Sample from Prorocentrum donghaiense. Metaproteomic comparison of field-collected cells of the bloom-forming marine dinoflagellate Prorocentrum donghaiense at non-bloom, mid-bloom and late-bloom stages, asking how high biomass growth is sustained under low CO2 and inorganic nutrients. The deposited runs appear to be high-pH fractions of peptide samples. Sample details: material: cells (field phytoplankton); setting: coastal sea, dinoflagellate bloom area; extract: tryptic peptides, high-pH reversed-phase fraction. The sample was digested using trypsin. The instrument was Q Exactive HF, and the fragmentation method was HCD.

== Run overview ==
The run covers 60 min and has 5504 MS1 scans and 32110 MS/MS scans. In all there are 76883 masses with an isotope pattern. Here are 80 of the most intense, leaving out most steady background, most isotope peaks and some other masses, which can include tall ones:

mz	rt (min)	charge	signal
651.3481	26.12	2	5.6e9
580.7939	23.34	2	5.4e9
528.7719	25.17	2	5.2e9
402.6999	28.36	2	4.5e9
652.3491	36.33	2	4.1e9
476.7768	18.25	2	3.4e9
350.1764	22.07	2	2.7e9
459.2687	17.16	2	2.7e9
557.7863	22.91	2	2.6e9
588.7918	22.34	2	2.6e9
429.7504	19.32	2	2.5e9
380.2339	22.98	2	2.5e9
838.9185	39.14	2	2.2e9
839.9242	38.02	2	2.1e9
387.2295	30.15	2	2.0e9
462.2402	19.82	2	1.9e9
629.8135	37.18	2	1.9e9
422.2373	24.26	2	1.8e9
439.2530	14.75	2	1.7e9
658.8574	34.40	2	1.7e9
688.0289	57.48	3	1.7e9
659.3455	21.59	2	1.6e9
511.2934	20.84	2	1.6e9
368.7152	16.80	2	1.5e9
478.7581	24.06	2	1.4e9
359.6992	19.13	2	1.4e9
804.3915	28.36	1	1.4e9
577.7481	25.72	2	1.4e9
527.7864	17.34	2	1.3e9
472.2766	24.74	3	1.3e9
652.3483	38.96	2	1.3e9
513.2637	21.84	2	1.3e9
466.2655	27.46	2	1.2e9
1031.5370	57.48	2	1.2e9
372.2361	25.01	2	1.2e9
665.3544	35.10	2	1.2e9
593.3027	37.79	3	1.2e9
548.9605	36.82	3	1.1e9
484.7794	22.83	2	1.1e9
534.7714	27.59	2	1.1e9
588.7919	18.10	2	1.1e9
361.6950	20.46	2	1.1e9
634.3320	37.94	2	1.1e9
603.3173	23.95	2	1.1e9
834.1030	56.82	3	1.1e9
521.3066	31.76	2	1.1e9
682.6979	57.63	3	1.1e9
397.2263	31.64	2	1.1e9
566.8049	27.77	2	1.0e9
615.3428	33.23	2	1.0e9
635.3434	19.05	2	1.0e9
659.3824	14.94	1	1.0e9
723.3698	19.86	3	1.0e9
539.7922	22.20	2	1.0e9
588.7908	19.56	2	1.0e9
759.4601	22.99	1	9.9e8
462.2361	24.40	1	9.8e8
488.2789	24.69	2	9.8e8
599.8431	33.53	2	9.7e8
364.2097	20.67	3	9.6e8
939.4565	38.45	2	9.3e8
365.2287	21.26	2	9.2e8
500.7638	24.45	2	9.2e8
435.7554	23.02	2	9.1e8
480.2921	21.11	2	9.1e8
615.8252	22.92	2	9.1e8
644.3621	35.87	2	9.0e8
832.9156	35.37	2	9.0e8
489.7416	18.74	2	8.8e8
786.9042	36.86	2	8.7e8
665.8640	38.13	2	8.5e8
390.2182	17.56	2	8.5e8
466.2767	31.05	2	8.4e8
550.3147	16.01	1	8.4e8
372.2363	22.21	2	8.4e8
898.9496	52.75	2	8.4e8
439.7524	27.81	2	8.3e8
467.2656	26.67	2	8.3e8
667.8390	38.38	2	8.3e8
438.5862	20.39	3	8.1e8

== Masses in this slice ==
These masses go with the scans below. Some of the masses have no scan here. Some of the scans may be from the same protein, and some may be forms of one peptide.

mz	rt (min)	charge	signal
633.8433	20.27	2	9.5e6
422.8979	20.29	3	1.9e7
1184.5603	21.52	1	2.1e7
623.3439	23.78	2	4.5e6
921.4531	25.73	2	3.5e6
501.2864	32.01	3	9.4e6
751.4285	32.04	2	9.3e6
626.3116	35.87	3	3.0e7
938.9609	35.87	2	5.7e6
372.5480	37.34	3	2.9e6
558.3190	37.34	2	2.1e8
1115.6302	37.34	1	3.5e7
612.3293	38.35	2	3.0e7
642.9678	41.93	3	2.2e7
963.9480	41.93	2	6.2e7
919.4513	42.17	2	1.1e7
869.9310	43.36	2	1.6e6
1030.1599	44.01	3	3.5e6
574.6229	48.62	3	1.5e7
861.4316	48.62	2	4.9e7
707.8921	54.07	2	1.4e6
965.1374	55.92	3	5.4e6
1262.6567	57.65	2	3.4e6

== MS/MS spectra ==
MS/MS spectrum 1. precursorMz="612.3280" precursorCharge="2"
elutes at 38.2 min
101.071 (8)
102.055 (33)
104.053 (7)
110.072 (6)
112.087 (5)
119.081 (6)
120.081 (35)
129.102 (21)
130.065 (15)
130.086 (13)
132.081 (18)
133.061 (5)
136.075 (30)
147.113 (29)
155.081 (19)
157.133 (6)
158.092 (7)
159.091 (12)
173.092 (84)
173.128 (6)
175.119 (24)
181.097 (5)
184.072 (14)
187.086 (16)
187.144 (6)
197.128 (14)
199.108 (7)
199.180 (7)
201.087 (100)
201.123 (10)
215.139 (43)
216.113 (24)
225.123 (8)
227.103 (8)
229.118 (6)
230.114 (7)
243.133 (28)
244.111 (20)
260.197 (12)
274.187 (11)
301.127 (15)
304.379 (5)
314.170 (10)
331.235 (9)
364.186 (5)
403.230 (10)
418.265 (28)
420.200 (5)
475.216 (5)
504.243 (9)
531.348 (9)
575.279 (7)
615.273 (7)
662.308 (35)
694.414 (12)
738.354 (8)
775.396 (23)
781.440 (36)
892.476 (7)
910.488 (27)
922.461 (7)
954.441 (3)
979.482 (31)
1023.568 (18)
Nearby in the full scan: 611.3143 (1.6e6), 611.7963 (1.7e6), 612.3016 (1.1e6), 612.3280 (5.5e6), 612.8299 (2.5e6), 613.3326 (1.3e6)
Best candidate: AELESYISAIK
Match confidence: very high, 99%
Assigned peaks: {"b2": 201.087, "a2": 173.092, "y7": 781.440, "Imm-E": 102.055, "Imm-Y": 136.075, "y1": 147.113, "y4": 418.265, "y8": 910.488, "y1-H2O": 129.102, "y9": 1023.568, "y1-NH3": 130.086, "y2": 260.197, "y6": 694.414, "b3": 314.170, "y5": 531.348, "y3": 331.235, "y8-H2O": 892.476, "int. SYI": 364.186}

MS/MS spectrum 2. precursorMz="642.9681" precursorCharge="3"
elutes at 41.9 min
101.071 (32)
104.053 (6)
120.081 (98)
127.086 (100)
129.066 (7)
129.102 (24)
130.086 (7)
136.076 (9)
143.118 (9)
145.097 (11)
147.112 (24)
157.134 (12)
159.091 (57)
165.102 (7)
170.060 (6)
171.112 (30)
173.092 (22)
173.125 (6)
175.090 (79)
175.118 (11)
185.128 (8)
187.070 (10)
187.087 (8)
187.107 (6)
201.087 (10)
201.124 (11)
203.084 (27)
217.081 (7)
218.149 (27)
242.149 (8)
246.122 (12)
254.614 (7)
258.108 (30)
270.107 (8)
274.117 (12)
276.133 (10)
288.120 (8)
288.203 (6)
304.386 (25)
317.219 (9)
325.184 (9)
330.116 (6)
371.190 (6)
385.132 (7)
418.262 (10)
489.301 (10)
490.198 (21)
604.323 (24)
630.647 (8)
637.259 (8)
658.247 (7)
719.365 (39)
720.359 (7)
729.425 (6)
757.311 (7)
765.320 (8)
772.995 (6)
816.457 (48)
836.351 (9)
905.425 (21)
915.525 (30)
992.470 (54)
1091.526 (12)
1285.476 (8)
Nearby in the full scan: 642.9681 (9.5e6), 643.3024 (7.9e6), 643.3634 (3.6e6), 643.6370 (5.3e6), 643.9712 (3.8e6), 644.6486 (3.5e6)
Best candidate: AMESAFQAVSWDDATVAK
Match confidence: moderate, 75%
Assigned peaks: {"Imm-F": 120.081, "a2": 175.090, "Imm-W": 159.091, "y9": 992.470, "y7": 719.365, "Imm-Q": 101.071, "int. AV": 171.112, "y2": 218.149, "b2": 203.084, "y6": 604.323, "y1-H2O": 129.102, "y1": 147.112, "int. AT": 173.092, "b5": 490.198, "y8": 905.425, "int. SW-CO": 246.122, "y10": 1091.526, "int. SW": 274.117, "int. AT-CO": 145.097, "y2-NH3": 201.124, "int. DA": 187.070, "y4": 418.262, "int. FQ": 276.133, "y5": 489.301, "y3": 317.219, "b8": 836.351, "int. AV-CO": 143.118, "int. ESA": 288.120, "int. ESA-H2O": 270.107, "b7": 765.320, "b6": 637.259, "y1-NH3": 130.086, "int. ES": 217.081, "Imm-M": 104.053, "int. VS": 187.107}

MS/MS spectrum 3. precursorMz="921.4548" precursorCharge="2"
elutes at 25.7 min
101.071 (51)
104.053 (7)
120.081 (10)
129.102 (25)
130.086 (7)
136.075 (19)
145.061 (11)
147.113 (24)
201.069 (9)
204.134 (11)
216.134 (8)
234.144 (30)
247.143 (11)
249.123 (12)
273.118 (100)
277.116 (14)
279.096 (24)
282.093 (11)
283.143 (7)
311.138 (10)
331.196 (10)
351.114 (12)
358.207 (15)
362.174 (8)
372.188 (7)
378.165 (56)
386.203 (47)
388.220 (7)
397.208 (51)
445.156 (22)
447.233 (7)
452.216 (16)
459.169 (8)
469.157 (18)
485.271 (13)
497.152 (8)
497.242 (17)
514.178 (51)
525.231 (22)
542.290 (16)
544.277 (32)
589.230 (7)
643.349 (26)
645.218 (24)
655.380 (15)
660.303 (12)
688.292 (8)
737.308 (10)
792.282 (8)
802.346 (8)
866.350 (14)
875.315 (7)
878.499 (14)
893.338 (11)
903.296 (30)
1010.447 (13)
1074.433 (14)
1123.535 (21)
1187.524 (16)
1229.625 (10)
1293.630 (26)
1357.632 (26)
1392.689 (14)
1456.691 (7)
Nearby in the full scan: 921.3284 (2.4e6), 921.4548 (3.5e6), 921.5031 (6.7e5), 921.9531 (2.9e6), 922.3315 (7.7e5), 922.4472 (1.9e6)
Best candidate: SGQIVGILKEM[+31.9898]SDTM[+15.9949]GK
Match confidence: high, 85%
Assigned peaks: {"b3": 273.118, "Imm-Q": 101.071, "b4": 386.203, "y12": 1357.632, "y12-CH4SO": 1293.630, "y1-H2O": 129.102, "y1": 147.113, "y10-CH4SO": 1123.535, "y4": 452.216, "b6": 542.290, "y10": 1187.524, "a4": 358.207, "b7": 655.380, "y9": 1074.433, "y9-CH4SO": 1010.447, "b5": 485.271, "b2": 145.061, "y2": 204.134, "y4-CH4SO": 388.220, "Imm-M": 104.053, "y13": 1456.691, "y1-NH3": 130.086}

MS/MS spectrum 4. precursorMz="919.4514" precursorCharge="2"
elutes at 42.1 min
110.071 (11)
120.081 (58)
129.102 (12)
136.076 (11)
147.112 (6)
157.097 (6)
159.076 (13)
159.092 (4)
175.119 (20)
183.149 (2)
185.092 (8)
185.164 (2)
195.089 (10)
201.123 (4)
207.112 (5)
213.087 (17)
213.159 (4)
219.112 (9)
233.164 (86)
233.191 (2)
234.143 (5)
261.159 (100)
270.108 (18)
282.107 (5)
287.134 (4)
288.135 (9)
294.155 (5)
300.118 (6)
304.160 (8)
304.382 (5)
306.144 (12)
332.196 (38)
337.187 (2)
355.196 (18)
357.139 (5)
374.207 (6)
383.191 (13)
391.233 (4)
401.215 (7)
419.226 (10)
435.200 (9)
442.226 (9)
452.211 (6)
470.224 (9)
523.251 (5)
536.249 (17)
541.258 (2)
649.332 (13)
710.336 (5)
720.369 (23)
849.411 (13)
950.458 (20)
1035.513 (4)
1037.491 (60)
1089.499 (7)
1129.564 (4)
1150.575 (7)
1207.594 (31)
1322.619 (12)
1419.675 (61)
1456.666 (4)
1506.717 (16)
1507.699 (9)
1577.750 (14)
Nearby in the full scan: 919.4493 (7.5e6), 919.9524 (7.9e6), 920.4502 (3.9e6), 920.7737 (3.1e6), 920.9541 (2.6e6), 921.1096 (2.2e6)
Best candidate: IFASPDGLSTEALTMER
Match confidence: very high, 99%
Assigned peaks: {"b2": 261.159, "a2": 233.164, "y13": 1419.675, "y9": 1037.491, "Imm-F": 120.081, "b3": 332.196, "y11": 1207.594, "y6": 720.369, "y1": 175.119, "y8": 950.458, "int. PDG": 270.108, "int. PD": 213.087, "y4": 536.249, "y14": 1506.717, "y15": 1577.750, "int. PDGL": 383.191, "y7": 849.411, "int. AS": 159.076, "y5": 649.332, "y12": 1322.619, "int. FAS": 306.144, "b4": 419.226, "int. PDGLS": 470.224, "y3": 435.200, "int. FA": 219.112, "int. FAS-H2O": 288.135, "int. SP": 185.092, "y2": 304.160, "b4-H2O": 401.215, "y10": 1150.575, "int. SP-CO": 157.097, "int. SPD": 300.118, "y13^2+": 710.336, "int. SPD-H2O": 282.107, "int. SPDG": 357.139, "y2-NH3": 287.134, "a4": 391.233, "int. LS": 201.123}

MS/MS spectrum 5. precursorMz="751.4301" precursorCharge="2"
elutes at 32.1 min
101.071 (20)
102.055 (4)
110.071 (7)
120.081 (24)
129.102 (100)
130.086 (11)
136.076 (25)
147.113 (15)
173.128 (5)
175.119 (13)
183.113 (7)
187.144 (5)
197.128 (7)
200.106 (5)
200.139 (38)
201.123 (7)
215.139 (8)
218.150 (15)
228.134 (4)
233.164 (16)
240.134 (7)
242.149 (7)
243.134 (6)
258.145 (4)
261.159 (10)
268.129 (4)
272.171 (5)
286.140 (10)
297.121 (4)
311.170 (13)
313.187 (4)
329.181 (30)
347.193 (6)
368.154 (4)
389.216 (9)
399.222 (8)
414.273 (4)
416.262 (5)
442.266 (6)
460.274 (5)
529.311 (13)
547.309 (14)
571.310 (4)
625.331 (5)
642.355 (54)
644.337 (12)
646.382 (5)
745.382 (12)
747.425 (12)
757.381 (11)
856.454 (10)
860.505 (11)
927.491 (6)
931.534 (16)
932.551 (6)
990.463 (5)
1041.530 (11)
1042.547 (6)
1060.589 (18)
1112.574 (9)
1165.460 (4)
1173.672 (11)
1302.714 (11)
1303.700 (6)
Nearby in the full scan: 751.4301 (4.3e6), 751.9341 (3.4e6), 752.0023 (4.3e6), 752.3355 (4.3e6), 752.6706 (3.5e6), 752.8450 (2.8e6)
Best candidate: AKEIDALTLSIEAK
Match confidence: very high, 99%
Assigned peaks: {"y1-H2O": 129.102, "b2": 200.139, "b3": 329.181, "y10": 1060.589, "y2": 218.150, "y1": 147.113, "y5": 547.309, "b3-H2O": 311.170, "y12": 1302.714, "y1-NH3": 130.086, "y11": 1173.672, "b2-NH3": 183.113, "y2-NH3": 201.123, "y3": 347.193, "b4": 442.266, "y4": 460.274, "a4": 414.273, "Imm-E": 102.055}

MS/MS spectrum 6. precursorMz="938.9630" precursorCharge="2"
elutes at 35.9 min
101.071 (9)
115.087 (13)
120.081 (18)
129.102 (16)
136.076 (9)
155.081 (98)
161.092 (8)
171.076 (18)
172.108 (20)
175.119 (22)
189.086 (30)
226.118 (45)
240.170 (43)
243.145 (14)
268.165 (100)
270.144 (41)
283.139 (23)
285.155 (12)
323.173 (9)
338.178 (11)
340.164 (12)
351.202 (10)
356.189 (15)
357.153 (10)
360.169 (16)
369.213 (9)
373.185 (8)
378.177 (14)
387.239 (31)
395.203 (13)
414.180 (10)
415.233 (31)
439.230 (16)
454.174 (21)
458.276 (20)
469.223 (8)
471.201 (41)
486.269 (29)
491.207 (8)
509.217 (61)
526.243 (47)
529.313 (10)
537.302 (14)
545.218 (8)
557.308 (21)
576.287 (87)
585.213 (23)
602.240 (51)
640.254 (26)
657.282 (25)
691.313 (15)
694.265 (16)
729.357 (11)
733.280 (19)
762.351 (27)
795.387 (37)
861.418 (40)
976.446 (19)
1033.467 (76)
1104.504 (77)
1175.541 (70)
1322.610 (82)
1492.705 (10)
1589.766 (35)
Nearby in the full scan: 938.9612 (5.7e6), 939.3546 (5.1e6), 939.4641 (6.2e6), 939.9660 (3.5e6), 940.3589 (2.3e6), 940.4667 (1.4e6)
Best candidate: TSVPGIFAAGDVADHTYR
Match confidence: very high, 99%
Assigned peaks: {"int. PGI": 268.165, "int. PG": 155.081, "y4": 576.287, "y12": 1322.610, "y10": 1104.504, "y9": 1033.467, "y11": 1175.541, "b3-H2O": 270.144, "y7": 861.418, "y15^2+": 795.387, "y15": 1589.766, "int. PGIF": 415.233, "b2": 189.086, "int. PGIFA": 486.269, "y6": 762.351, "y1": 175.119, "int. PGIFAA": 557.308, "y8": 976.446, "Imm-F": 120.081, "b2-H2O": 171.076, "y3": 439.230, "y5": 691.313, "b6-H2O": 537.302, "y2": 338.178, "y14": 1492.705, "Imm-Y": 136.076, "a2": 161.092}

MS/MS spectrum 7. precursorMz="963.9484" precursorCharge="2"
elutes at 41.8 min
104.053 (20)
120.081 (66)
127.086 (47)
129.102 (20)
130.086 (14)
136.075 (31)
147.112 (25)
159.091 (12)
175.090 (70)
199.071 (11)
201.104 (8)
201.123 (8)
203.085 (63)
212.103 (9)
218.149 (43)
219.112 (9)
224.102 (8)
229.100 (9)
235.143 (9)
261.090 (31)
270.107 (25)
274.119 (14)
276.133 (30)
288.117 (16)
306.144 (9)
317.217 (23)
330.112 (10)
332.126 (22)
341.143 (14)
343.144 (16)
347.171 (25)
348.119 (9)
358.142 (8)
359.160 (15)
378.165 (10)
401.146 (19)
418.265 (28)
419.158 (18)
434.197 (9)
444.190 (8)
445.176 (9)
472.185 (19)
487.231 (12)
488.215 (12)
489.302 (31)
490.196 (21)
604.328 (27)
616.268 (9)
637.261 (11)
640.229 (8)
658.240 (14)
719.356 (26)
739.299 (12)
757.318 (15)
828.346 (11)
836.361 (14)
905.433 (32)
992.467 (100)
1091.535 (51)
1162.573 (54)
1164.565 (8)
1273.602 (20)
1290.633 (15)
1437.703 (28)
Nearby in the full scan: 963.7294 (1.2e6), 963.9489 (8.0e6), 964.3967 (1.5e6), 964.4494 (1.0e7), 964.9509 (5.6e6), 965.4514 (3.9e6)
Best candidate: AMESAFQAVSWDDATVAK
Match confidence: moderate, 75%
Assigned peaks: {"y9": 992.467, "a2": 175.090, "Imm-F": 120.081, "b2": 203.085, "y11": 1162.573, "y10": 1091.535, "y2": 218.149, "y8": 905.433, "y5": 489.302, "int. ME": 261.090, "int. FQ": 276.133, "y13": 1437.703, "y4": 418.265, "y6": 604.328, "y7": 719.356, "int. ESA-H2O": 270.107, "y1": 147.112, "int. AFQ": 347.171, "y3": 317.217, "b3": 332.126, "b5": 490.196, "y1-H2O": 129.102, "Imm-M": 104.053, "y12-NH3": 1273.602, "b5-H2O": 472.185, "b4-H2O": 401.146, "b4": 419.158, "int. ESA": 288.117, "y12": 1290.633, "b8": 836.361, "int. SW": 274.119, "y1-NH3": 130.086, "int. VSWD": 488.215, "Imm-W": 159.091, "b6": 637.261, "int. MES-H2O": 330.112, "int. MES": 348.119, "int. SAF": 306.144, "int. AF": 219.112, "y2-NH3": 201.123}

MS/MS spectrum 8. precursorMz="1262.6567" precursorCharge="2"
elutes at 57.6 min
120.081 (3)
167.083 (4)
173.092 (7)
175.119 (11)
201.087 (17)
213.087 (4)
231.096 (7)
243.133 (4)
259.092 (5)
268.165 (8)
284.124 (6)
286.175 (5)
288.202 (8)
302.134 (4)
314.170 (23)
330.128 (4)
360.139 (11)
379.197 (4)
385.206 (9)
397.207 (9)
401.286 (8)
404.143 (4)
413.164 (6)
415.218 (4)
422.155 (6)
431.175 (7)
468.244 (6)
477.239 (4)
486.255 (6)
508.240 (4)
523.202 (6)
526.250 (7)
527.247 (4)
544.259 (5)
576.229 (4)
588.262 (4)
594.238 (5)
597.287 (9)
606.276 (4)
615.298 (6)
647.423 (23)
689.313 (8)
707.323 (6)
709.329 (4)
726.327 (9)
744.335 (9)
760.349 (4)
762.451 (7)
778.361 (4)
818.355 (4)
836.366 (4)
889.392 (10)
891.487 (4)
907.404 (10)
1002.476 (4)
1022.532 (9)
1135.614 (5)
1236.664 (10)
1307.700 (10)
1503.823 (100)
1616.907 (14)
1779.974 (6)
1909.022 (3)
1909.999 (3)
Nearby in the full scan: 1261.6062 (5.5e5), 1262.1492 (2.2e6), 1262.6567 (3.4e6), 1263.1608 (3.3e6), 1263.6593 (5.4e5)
Best candidate: AELATEEYLPVATIMEDFVILR via the M+1 peak
Match confidence: very high, 99%
Assigned peaks: {"y13": 1503.823, "b3": 314.170, "y5": 647.423, "b2": 201.087, "y14": 1616.907, "int. TEE": 360.139, "y1": 175.119, "y10": 1236.664, "y11": 1307.700, "b8": 907.404, "b8-H2O": 889.392, "b7": 744.335, "y8": 1022.532, "b7-H2O": 726.327, "b6-H2O": 597.287, "b4": 385.206, "y3": 401.286, "int. PVA": 268.165, "y2": 288.202, "int. ATEE": 431.175, "int. TE": 231.096, "a2": 173.092, "y6": 762.451, "y15": 1779.974, "b5-H2O": 468.244, "int. ATE-H2O": 284.124, "int. EEY": 422.155, "b5": 486.255, "b6": 615.298, "int. TEEY": 523.202, "y9": 1135.614, "int. EE": 259.092, "a3": 286.175, "int. ELAT": 415.218, "y7": 891.487, "int. ATE": 302.134, "int. EEY-H2O": 404.143, "b9-H2O": 1002.476, "int. TE-H2O": 213.087, "int. EL": 243.133, "Imm-F": 120.081, "y16": 1909.022}

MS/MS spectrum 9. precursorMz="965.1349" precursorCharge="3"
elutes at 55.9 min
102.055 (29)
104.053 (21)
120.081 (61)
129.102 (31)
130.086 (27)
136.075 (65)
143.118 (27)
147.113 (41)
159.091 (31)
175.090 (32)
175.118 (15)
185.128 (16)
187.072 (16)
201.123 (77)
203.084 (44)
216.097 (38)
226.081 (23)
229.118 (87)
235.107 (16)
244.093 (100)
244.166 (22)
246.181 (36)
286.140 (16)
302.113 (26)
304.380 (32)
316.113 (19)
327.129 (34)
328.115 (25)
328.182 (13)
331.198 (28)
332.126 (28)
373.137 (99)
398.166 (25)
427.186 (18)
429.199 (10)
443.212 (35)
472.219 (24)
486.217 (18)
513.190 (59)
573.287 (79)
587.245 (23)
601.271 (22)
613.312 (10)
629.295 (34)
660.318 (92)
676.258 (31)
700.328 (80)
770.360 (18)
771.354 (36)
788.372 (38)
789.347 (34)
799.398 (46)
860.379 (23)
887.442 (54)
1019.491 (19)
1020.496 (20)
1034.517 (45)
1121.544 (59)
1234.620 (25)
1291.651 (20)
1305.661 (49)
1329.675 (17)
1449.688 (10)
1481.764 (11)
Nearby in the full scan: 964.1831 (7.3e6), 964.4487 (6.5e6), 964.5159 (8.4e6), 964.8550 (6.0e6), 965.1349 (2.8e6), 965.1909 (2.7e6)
Best candidate: DIVDWAVPNN[+0.9840]ADYIALSFVQSPDDVK via the M+1 peak
Match confidence: low, 45%
Runners-up: DIVDWAVPN[+0.9840]NADYIALSFVQSPDDVK via the M+1 peak (low, 40%); DIVDWAVPNNADYIALSFVQSPDDVK via the M+2 peak (very low, 5%)
Assigned peaks (best match): {"y6": 660.318, "b2": 229.118, "b6": 700.328, "y5": 573.287, "a2": 201.123, "Imm-Y": 136.075, "Imm-F": 120.081, "y10": 1121.544, "int. PNN[+0.9840]AD": 513.190, "y8": 887.442, "y12": 1305.661, "b7": 799.398, "y9": 1034.517, "y1": 147.113, "y7": 788.372, "int. QS": 216.097, "y7-NH3": 771.354, "y2": 246.181, "b4": 443.212, "b5": 629.295, "int. PNN[+0.9840]": 327.129, "y1-H2O": 129.102, "int. PNN[+0.9840]ADY": 676.258, "Imm-W": 159.091, "y1-NH3": 130.086, "int. DW": 302.113, "y11": 1234.620, "int. PNN[+0.9840]A": 398.166, "int. PDD": 328.115, "int. VDWA": 472.219, "y7-H2O": 770.360, "int. SF": 235.107, "int. IA": 185.128, "int. N[+0.9840]A": 187.072, "b3": 328.182}

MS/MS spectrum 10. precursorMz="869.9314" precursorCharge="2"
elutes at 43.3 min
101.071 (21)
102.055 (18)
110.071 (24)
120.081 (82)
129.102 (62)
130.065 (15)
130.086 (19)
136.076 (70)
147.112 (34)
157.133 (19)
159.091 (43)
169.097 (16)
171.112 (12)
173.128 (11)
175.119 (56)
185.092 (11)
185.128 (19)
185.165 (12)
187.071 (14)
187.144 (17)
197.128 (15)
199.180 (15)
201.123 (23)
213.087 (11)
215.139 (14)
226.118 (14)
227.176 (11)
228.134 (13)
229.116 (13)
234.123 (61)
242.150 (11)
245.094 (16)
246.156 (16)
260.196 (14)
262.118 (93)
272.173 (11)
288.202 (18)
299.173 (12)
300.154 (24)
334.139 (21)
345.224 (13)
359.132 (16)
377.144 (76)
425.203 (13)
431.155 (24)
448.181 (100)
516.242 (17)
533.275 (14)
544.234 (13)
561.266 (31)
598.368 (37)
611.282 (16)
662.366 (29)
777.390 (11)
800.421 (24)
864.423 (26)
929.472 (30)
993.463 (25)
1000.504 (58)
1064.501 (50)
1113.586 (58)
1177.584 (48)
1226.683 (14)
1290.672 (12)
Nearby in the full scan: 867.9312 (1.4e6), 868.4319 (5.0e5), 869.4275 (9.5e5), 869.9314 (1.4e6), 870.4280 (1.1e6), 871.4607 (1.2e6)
Best candidate: NFDAILAESDGIM[+15.9949]VAR via the M+1 peak
Match confidence: very high, 99%
Assigned peaks: {"b4": 448.181, "b2": 262.118, "Imm-F": 120.081, "b3": 377.144, "a2": 234.123, "y11-CH4SO": 1113.586, "y10-CH4SO": 1000.504, "y1": 175.119, "y10": 1064.501, "y11": 1177.584, "y6-CH4SO": 598.368, "b5": 561.266, "y9-CH4SO": 929.472, "y6": 662.366, "y8": 864.423, "y9": 993.463, "y8-CH4SO": 800.421, "int. DAI": 300.154, "b4-NH3": 431.155, "int. FDA": 334.139, "int. AI-CO": 157.133, "int. AI": 185.128, "Imm-E": 102.055, "b3-H2O": 359.132, "b2-NH3": 245.094, "y2": 246.156, "int. IL-CO": 199.180, "int. DA": 187.071, "a5": 533.275, "b5-NH3": 544.234, "y3": 345.224, "y12": 1290.672, "int. GI": 171.112, "y7": 777.390, "int. IL": 227.176}

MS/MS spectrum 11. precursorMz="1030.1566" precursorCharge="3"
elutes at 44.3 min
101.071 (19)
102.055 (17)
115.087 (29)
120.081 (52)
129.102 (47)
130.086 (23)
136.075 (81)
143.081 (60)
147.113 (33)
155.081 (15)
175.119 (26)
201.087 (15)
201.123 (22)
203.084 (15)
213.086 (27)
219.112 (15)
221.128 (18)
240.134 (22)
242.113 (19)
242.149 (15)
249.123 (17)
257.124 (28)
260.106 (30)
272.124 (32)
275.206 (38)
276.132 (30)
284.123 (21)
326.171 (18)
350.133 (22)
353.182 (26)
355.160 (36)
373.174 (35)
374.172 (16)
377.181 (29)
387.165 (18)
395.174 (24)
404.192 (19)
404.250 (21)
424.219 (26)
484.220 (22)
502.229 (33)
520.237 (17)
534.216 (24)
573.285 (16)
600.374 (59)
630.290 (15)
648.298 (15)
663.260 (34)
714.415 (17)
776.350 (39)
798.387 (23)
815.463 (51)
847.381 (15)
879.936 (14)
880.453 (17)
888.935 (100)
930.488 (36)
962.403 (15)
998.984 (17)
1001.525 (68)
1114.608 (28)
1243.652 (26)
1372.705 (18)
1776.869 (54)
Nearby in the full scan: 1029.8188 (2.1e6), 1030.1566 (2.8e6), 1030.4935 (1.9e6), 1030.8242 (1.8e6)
Best candidate: AAETFQQLAMGYPGSYEEIADTNPVEKK via the M+1 peak
Match confidence: very high, 99%
Assigned peaks: {"y16^2+": 888.935, "Imm-Y": 136.075, "y9": 1001.525, "b2": 143.081, "y5": 600.374, "y16": 1776.869, "Imm-F": 120.081, "y7": 815.463, "y1-H2O": 129.102, "b7": 776.350, "y2": 275.206, "b4-H2O": 355.160, "y8": 930.488, "b4": 373.174, "int. PGSYEE": 663.260, "b5-H2O": 502.229, "y1": 147.113, "b3": 272.124, "int. AMG": 260.106, "int. FQ": 276.132, "a2": 115.087, "int. TFQ": 377.181, "int. QQ": 257.124, "y10": 1114.608, "y11": 1243.652, "int. PGSYE": 534.216, "y1-NH3": 130.086, "y3": 404.250, "Imm-Q": 101.071, "int. PGS": 242.113, "int. FQQ": 404.192, "int. TF-CO": 221.128, "y12": 1372.705, "int. PVE": 326.171, "b5": 520.237, "y18^2+": 998.984, "y6": 714.415, "Imm-E": 102.055, "int. TF": 249.123, "b6": 648.298, "int. AE": 201.087, "int. PG": 155.081, "int. AM": 203.084, "b6-H2O": 630.290, "int. QL": 242.149, "y16-H2O^2+": 879.936}

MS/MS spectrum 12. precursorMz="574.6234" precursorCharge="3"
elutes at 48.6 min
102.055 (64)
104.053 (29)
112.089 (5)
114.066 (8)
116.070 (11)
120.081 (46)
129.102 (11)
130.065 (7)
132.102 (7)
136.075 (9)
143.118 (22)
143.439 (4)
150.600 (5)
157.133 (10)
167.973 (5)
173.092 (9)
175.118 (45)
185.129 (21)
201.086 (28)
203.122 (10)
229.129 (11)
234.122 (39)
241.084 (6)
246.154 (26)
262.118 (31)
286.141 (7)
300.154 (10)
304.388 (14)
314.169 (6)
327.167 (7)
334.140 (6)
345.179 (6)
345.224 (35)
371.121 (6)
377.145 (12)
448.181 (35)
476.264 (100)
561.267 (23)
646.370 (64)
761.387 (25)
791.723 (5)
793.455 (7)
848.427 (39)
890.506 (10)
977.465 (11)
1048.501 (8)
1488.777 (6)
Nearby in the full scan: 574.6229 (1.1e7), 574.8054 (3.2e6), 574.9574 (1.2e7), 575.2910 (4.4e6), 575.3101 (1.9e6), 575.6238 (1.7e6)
Best candidate: NFDAILAESDGIMVAR
Match confidence: very high, 99%
Assigned peaks: {"y4": 476.264, "y6": 646.370, "Imm-E": 102.055, "Imm-F": 120.081, "y1": 175.118, "y8": 848.427, "a2": 234.122, "y3": 345.224, "b4": 448.181, "b2": 262.118, "Imm-M": 104.053, "int. AE": 201.086, "y2": 246.154, "y7": 761.387, "b5": 561.267, "int. AI": 185.129, "b3": 377.145, "y2-NH3": 229.129, "y9": 977.465, "int. DAI": 300.154, "int. AI-CO": 157.133, "int. AE-CO": 173.092, "y10": 1048.501, "int. DGI": 286.141, "int. FDA": 334.140, "int. LAE": 314.169}

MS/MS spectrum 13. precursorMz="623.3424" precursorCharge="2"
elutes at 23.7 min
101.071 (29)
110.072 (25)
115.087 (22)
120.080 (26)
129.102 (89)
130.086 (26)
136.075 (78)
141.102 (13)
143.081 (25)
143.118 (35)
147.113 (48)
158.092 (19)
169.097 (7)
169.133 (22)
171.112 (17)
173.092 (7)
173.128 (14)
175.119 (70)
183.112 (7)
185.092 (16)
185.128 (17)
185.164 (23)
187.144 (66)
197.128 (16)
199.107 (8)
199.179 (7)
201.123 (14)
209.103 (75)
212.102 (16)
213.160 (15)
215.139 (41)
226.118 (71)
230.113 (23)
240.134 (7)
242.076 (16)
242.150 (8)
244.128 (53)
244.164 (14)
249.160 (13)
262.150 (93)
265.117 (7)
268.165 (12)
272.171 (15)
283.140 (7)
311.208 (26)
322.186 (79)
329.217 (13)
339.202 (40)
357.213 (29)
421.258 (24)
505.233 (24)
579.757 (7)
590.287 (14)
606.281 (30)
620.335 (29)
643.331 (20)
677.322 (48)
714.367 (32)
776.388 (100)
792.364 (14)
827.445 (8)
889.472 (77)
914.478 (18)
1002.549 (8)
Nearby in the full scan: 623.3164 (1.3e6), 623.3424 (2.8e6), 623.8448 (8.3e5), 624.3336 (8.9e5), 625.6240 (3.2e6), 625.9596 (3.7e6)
Best candidate: AATIIVATGADSR
Match confidence: very high, 99%
Assigned peaks: {"y8": 776.388, "y2": 262.150, "y9": 889.472, "b3-H2O": 226.118, "y1": 175.119, "b3": 244.128, "y7": 677.322, "b4-H2O": 339.202, "y6": 606.281, "b4": 357.213, "b2": 143.081, "y5": 505.233, "int. ATG": 230.113, "a2": 115.087, "y1-NH3": 158.092, "int. ATG-H2O": 212.102, "a4": 329.217, "y10": 1002.549}

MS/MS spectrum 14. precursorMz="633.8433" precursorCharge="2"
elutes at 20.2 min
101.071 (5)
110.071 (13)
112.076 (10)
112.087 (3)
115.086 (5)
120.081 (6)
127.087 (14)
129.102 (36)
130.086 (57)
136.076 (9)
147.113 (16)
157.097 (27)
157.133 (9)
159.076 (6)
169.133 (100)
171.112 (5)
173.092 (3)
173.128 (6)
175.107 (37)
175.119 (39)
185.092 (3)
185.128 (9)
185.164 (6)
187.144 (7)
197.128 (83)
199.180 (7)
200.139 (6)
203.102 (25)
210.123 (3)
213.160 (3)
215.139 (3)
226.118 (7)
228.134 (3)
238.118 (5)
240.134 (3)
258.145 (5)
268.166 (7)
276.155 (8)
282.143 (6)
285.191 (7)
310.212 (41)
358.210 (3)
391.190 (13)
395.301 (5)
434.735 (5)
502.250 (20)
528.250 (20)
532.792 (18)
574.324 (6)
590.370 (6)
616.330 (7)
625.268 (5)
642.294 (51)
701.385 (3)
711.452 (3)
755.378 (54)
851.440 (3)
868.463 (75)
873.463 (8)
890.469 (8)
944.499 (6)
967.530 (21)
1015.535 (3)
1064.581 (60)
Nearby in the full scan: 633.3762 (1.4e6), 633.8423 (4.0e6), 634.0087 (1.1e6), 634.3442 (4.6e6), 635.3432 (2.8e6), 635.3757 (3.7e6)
Best candidate: TTPVLLNHTDR
Match confidence: very high, 99%
Assigned peaks: {"int. PV-CO": 169.133, "int. PV": 197.128, "y7": 868.463, "y9": 1064.581, "y6": 755.378, "y5": 642.294, "int. PVL": 310.212, "y1": 175.119, "a2": 175.107, "b2": 203.102, "y8": 967.530, "y4": 528.250, "y9^2+": 532.792, "Imm-H": 110.071, "y3": 391.190, "int. LN-CO": 200.139, "int. VL-CO": 185.164, "b3-H2O": 282.143, "y5-NH3": 625.268, "y7^2+": 434.735, "b2-H2O": 185.092, "y7-NH3": 851.440, "int. VL": 213.160, "int. LN": 228.134, "Imm-R-NH3": 112.087}

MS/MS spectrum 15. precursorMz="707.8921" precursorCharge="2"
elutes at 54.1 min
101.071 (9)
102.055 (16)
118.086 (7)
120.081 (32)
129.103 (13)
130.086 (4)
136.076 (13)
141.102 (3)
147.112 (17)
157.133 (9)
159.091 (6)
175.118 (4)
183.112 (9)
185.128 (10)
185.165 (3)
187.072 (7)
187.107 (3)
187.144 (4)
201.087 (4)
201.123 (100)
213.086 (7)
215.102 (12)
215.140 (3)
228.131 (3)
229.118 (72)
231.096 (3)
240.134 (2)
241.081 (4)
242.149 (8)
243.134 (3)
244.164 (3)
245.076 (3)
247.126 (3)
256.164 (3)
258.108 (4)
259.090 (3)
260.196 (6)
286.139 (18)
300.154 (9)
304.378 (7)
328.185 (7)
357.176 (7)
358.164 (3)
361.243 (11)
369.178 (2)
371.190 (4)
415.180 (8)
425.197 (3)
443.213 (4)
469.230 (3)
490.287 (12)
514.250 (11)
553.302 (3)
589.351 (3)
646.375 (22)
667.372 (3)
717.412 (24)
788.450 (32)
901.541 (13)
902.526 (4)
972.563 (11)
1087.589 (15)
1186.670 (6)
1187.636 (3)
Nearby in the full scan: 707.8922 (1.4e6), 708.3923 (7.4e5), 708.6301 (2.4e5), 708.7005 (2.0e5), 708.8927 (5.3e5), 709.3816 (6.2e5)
Best candidate: DIVDALAAGVETLK
Match confidence: very high, 99%
Assigned peaks: {"a2": 201.123, "b2": 229.118, "y8": 788.450, "y7": 717.412, "y6": 646.375, "int. VDA": 286.139, "y1": 147.112, "Imm-E": 102.055, "y11": 1087.589, "y9": 901.541, "y1-H2O": 129.103, "y4": 490.287, "int. VD": 215.102, "y10": 972.563, "b5": 514.250, "y3": 361.243, "int. AL": 185.128, "int. AL-CO": 157.133, "int. DAL": 300.154, "b3": 328.185, "int. ET-H2O": 213.086, "int. AGVE": 357.176, "int. DA": 187.072, "y12": 1186.670, "y2": 260.196, "y1-NH3": 130.086, "int. DALA": 371.190, "b4": 443.213, "int. TL-CO": 187.144, "y5": 589.351, "int. TL": 215.140, "int. VD-CO": 187.107, "int. ALA": 256.164, "b4-H2O": 425.197, "int. ET": 231.096}

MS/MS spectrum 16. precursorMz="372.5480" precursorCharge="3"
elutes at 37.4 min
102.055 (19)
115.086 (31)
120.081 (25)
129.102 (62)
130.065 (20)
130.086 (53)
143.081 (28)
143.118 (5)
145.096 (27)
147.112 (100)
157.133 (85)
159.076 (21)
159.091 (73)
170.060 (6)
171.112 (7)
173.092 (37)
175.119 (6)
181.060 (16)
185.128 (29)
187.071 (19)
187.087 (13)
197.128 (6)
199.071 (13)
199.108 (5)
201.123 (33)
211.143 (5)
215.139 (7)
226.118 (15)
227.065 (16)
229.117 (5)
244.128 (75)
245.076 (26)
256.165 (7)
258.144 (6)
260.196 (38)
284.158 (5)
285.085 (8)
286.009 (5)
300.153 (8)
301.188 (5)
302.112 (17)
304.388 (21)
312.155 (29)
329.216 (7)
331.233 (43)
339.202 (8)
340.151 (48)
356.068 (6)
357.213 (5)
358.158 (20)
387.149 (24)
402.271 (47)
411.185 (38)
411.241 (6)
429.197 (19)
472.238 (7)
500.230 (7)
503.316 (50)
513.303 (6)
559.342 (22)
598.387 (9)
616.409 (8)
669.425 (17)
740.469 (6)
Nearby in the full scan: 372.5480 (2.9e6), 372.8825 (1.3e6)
Best candidate: GEEALLDKLK
Match confidence: high, 90%
Assigned peaks: {"y1": 147.112, "y1-H2O": 129.102, "y1-NH3": 130.086, "y4": 503.316, "y2": 260.196, "b4": 387.149, "a2": 159.076, "Imm-E": 102.055, "b2": 187.071, "y5-H2O": 598.387, "b5": 500.230, "a5": 472.238, "int. LDK": 357.213}

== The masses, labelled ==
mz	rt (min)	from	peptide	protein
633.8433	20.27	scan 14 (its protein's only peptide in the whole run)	TTPVLLNHTDR	26S proteasome non-ATPase regulatory subunit RPN1 C-terminal domain-containing protein (A0ABN9QGN3) (rests on one peptide)
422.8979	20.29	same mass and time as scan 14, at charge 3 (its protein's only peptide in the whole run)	TTPVLLNHTDR	26S proteasome non-ATPase regulatory subunit RPN1 C-terminal domain-containing protein (A0ABN9QGN3) (rests on one peptide)
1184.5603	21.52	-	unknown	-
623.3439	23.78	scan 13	AATIIVATGADSR	Thioredoxin domain-containing protein (A0ABN9VJM3)
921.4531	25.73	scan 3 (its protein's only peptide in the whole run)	SGQIVGILKEM[+31.9898]SDTM[+15.9949]GK	Phage tail tape measure protein (A0ABN9R484) (rests on one peptide)
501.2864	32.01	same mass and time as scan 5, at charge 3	AKEIDALTLSIEAK	Uncharacterized protein (A0ABN9W8Z2)
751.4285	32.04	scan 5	AKEIDALTLSIEAK	Uncharacterized protein (A0ABN9W8Z2)
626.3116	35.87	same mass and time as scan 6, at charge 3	TSVPGIFAAGDVADHTYR	Thioredoxin domain-containing protein (A0ABN9VJM3)
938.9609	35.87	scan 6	TSVPGIFAAGDVADHTYR	Thioredoxin domain-containing protein (A0ABN9VJM3)
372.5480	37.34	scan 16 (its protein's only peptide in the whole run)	GEEALLDKLK	Phosphoglycerate kinase (A0ABN9VFV9) (rests on one peptide)
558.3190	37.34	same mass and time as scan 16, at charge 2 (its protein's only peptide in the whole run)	GEEALLDKLK	Phosphoglycerate kinase (A0ABN9VFV9) (rests on one peptide)
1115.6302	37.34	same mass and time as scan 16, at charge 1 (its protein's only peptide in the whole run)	GEEALLDKLK	Phosphoglycerate kinase (A0ABN9VFV9) (rests on one peptide)
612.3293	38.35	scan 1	AELESYISAIK	Uncharacterized protein (A0ABN9W8Z2)
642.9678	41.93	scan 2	AMESAFQAVSWDDATVAK (uncertain)	-
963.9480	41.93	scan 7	AMESAFQAVSWDDATVAK (uncertain)	-
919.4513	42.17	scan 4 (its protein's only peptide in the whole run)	IFASPDGLSTEALTMER	Helicase C-terminal domain-containing protein (A0ABN9XUM1) (rests on one peptide)
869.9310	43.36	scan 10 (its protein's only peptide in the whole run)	NFDAILAESDGIM[+15.9949]VAR via the M+1 peak	Pyruvate kinase (A0ABN9YED9) (rests on one peptide)
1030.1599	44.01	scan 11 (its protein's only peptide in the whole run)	AAETFQQLAMGYPGSYEEIADTNPVEKK via the M+1 peak	Pyruvate kinase (A0ABN9YED9) (rests on one peptide)
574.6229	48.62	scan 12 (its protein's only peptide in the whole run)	NFDAILAESDGIMVAR	Pyruvate kinase (A0ABN9YED9) (rests on one peptide)
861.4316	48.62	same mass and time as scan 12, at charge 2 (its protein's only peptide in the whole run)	NFDAILAESDGIMVAR	Pyruvate kinase (A0ABN9YED9) (rests on one peptide)
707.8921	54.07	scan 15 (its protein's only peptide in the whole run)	DIVDALAAGVETLK	Tubulin-specific chaperone A (A0ABN9PP58) (rests on one peptide)
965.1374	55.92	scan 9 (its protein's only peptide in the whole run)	DIVDWAVPNN[+0.9840]ADYIALSFVQSPDDVK via the M+1 peak (uncertain)	Pyruvate kinase (A0ABN9YED9) (rests on one peptide)
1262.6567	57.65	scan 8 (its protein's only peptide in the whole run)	AELATEEYLPVATIMEDFVILR via the M+1 peak	26S proteasome non-ATPase regulatory subunit RPN1 C-terminal domain-containing protein (A0ABN9QGN3) (rests on one peptide)

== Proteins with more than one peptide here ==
- Scans 1 and 5: 2 peptides of Uncharacterized protein (PCOR1329_LOCUS64218, A0ABN9W8Z2, Prorocentrum cordatum). These scans cover residues 138-148 and 246-259 of its 675 residues.
- Scans 6 and 13: 2 peptides of Thioredoxin domain-containing protein (PCOR1329_LOCUS58337, A0ABN9VJM3, Prorocentrum cordatum). These scans cover residues 360-372 and 537-554 of its 628 residues.
- Scans 8 and 14: 2 peptides of 26S proteasome non-ATPase regulatory subunit RPN1 C-terminal domain-containing protein (PCOR1329_LOCUS11768, A0ABN9QGN3, Prorocentrum cordatum). These scans cover residues 70-102 of its 649 residues.
- Scans 9, 10, 11 and 12: 3 peptides of Pyruvate kinase (PCOR1329_LOCUS84705, A0ABN9YED9, Prorocentrum cordatum). These scans cover residues 75-102, 281-306 and 331-346 of its 449 residues.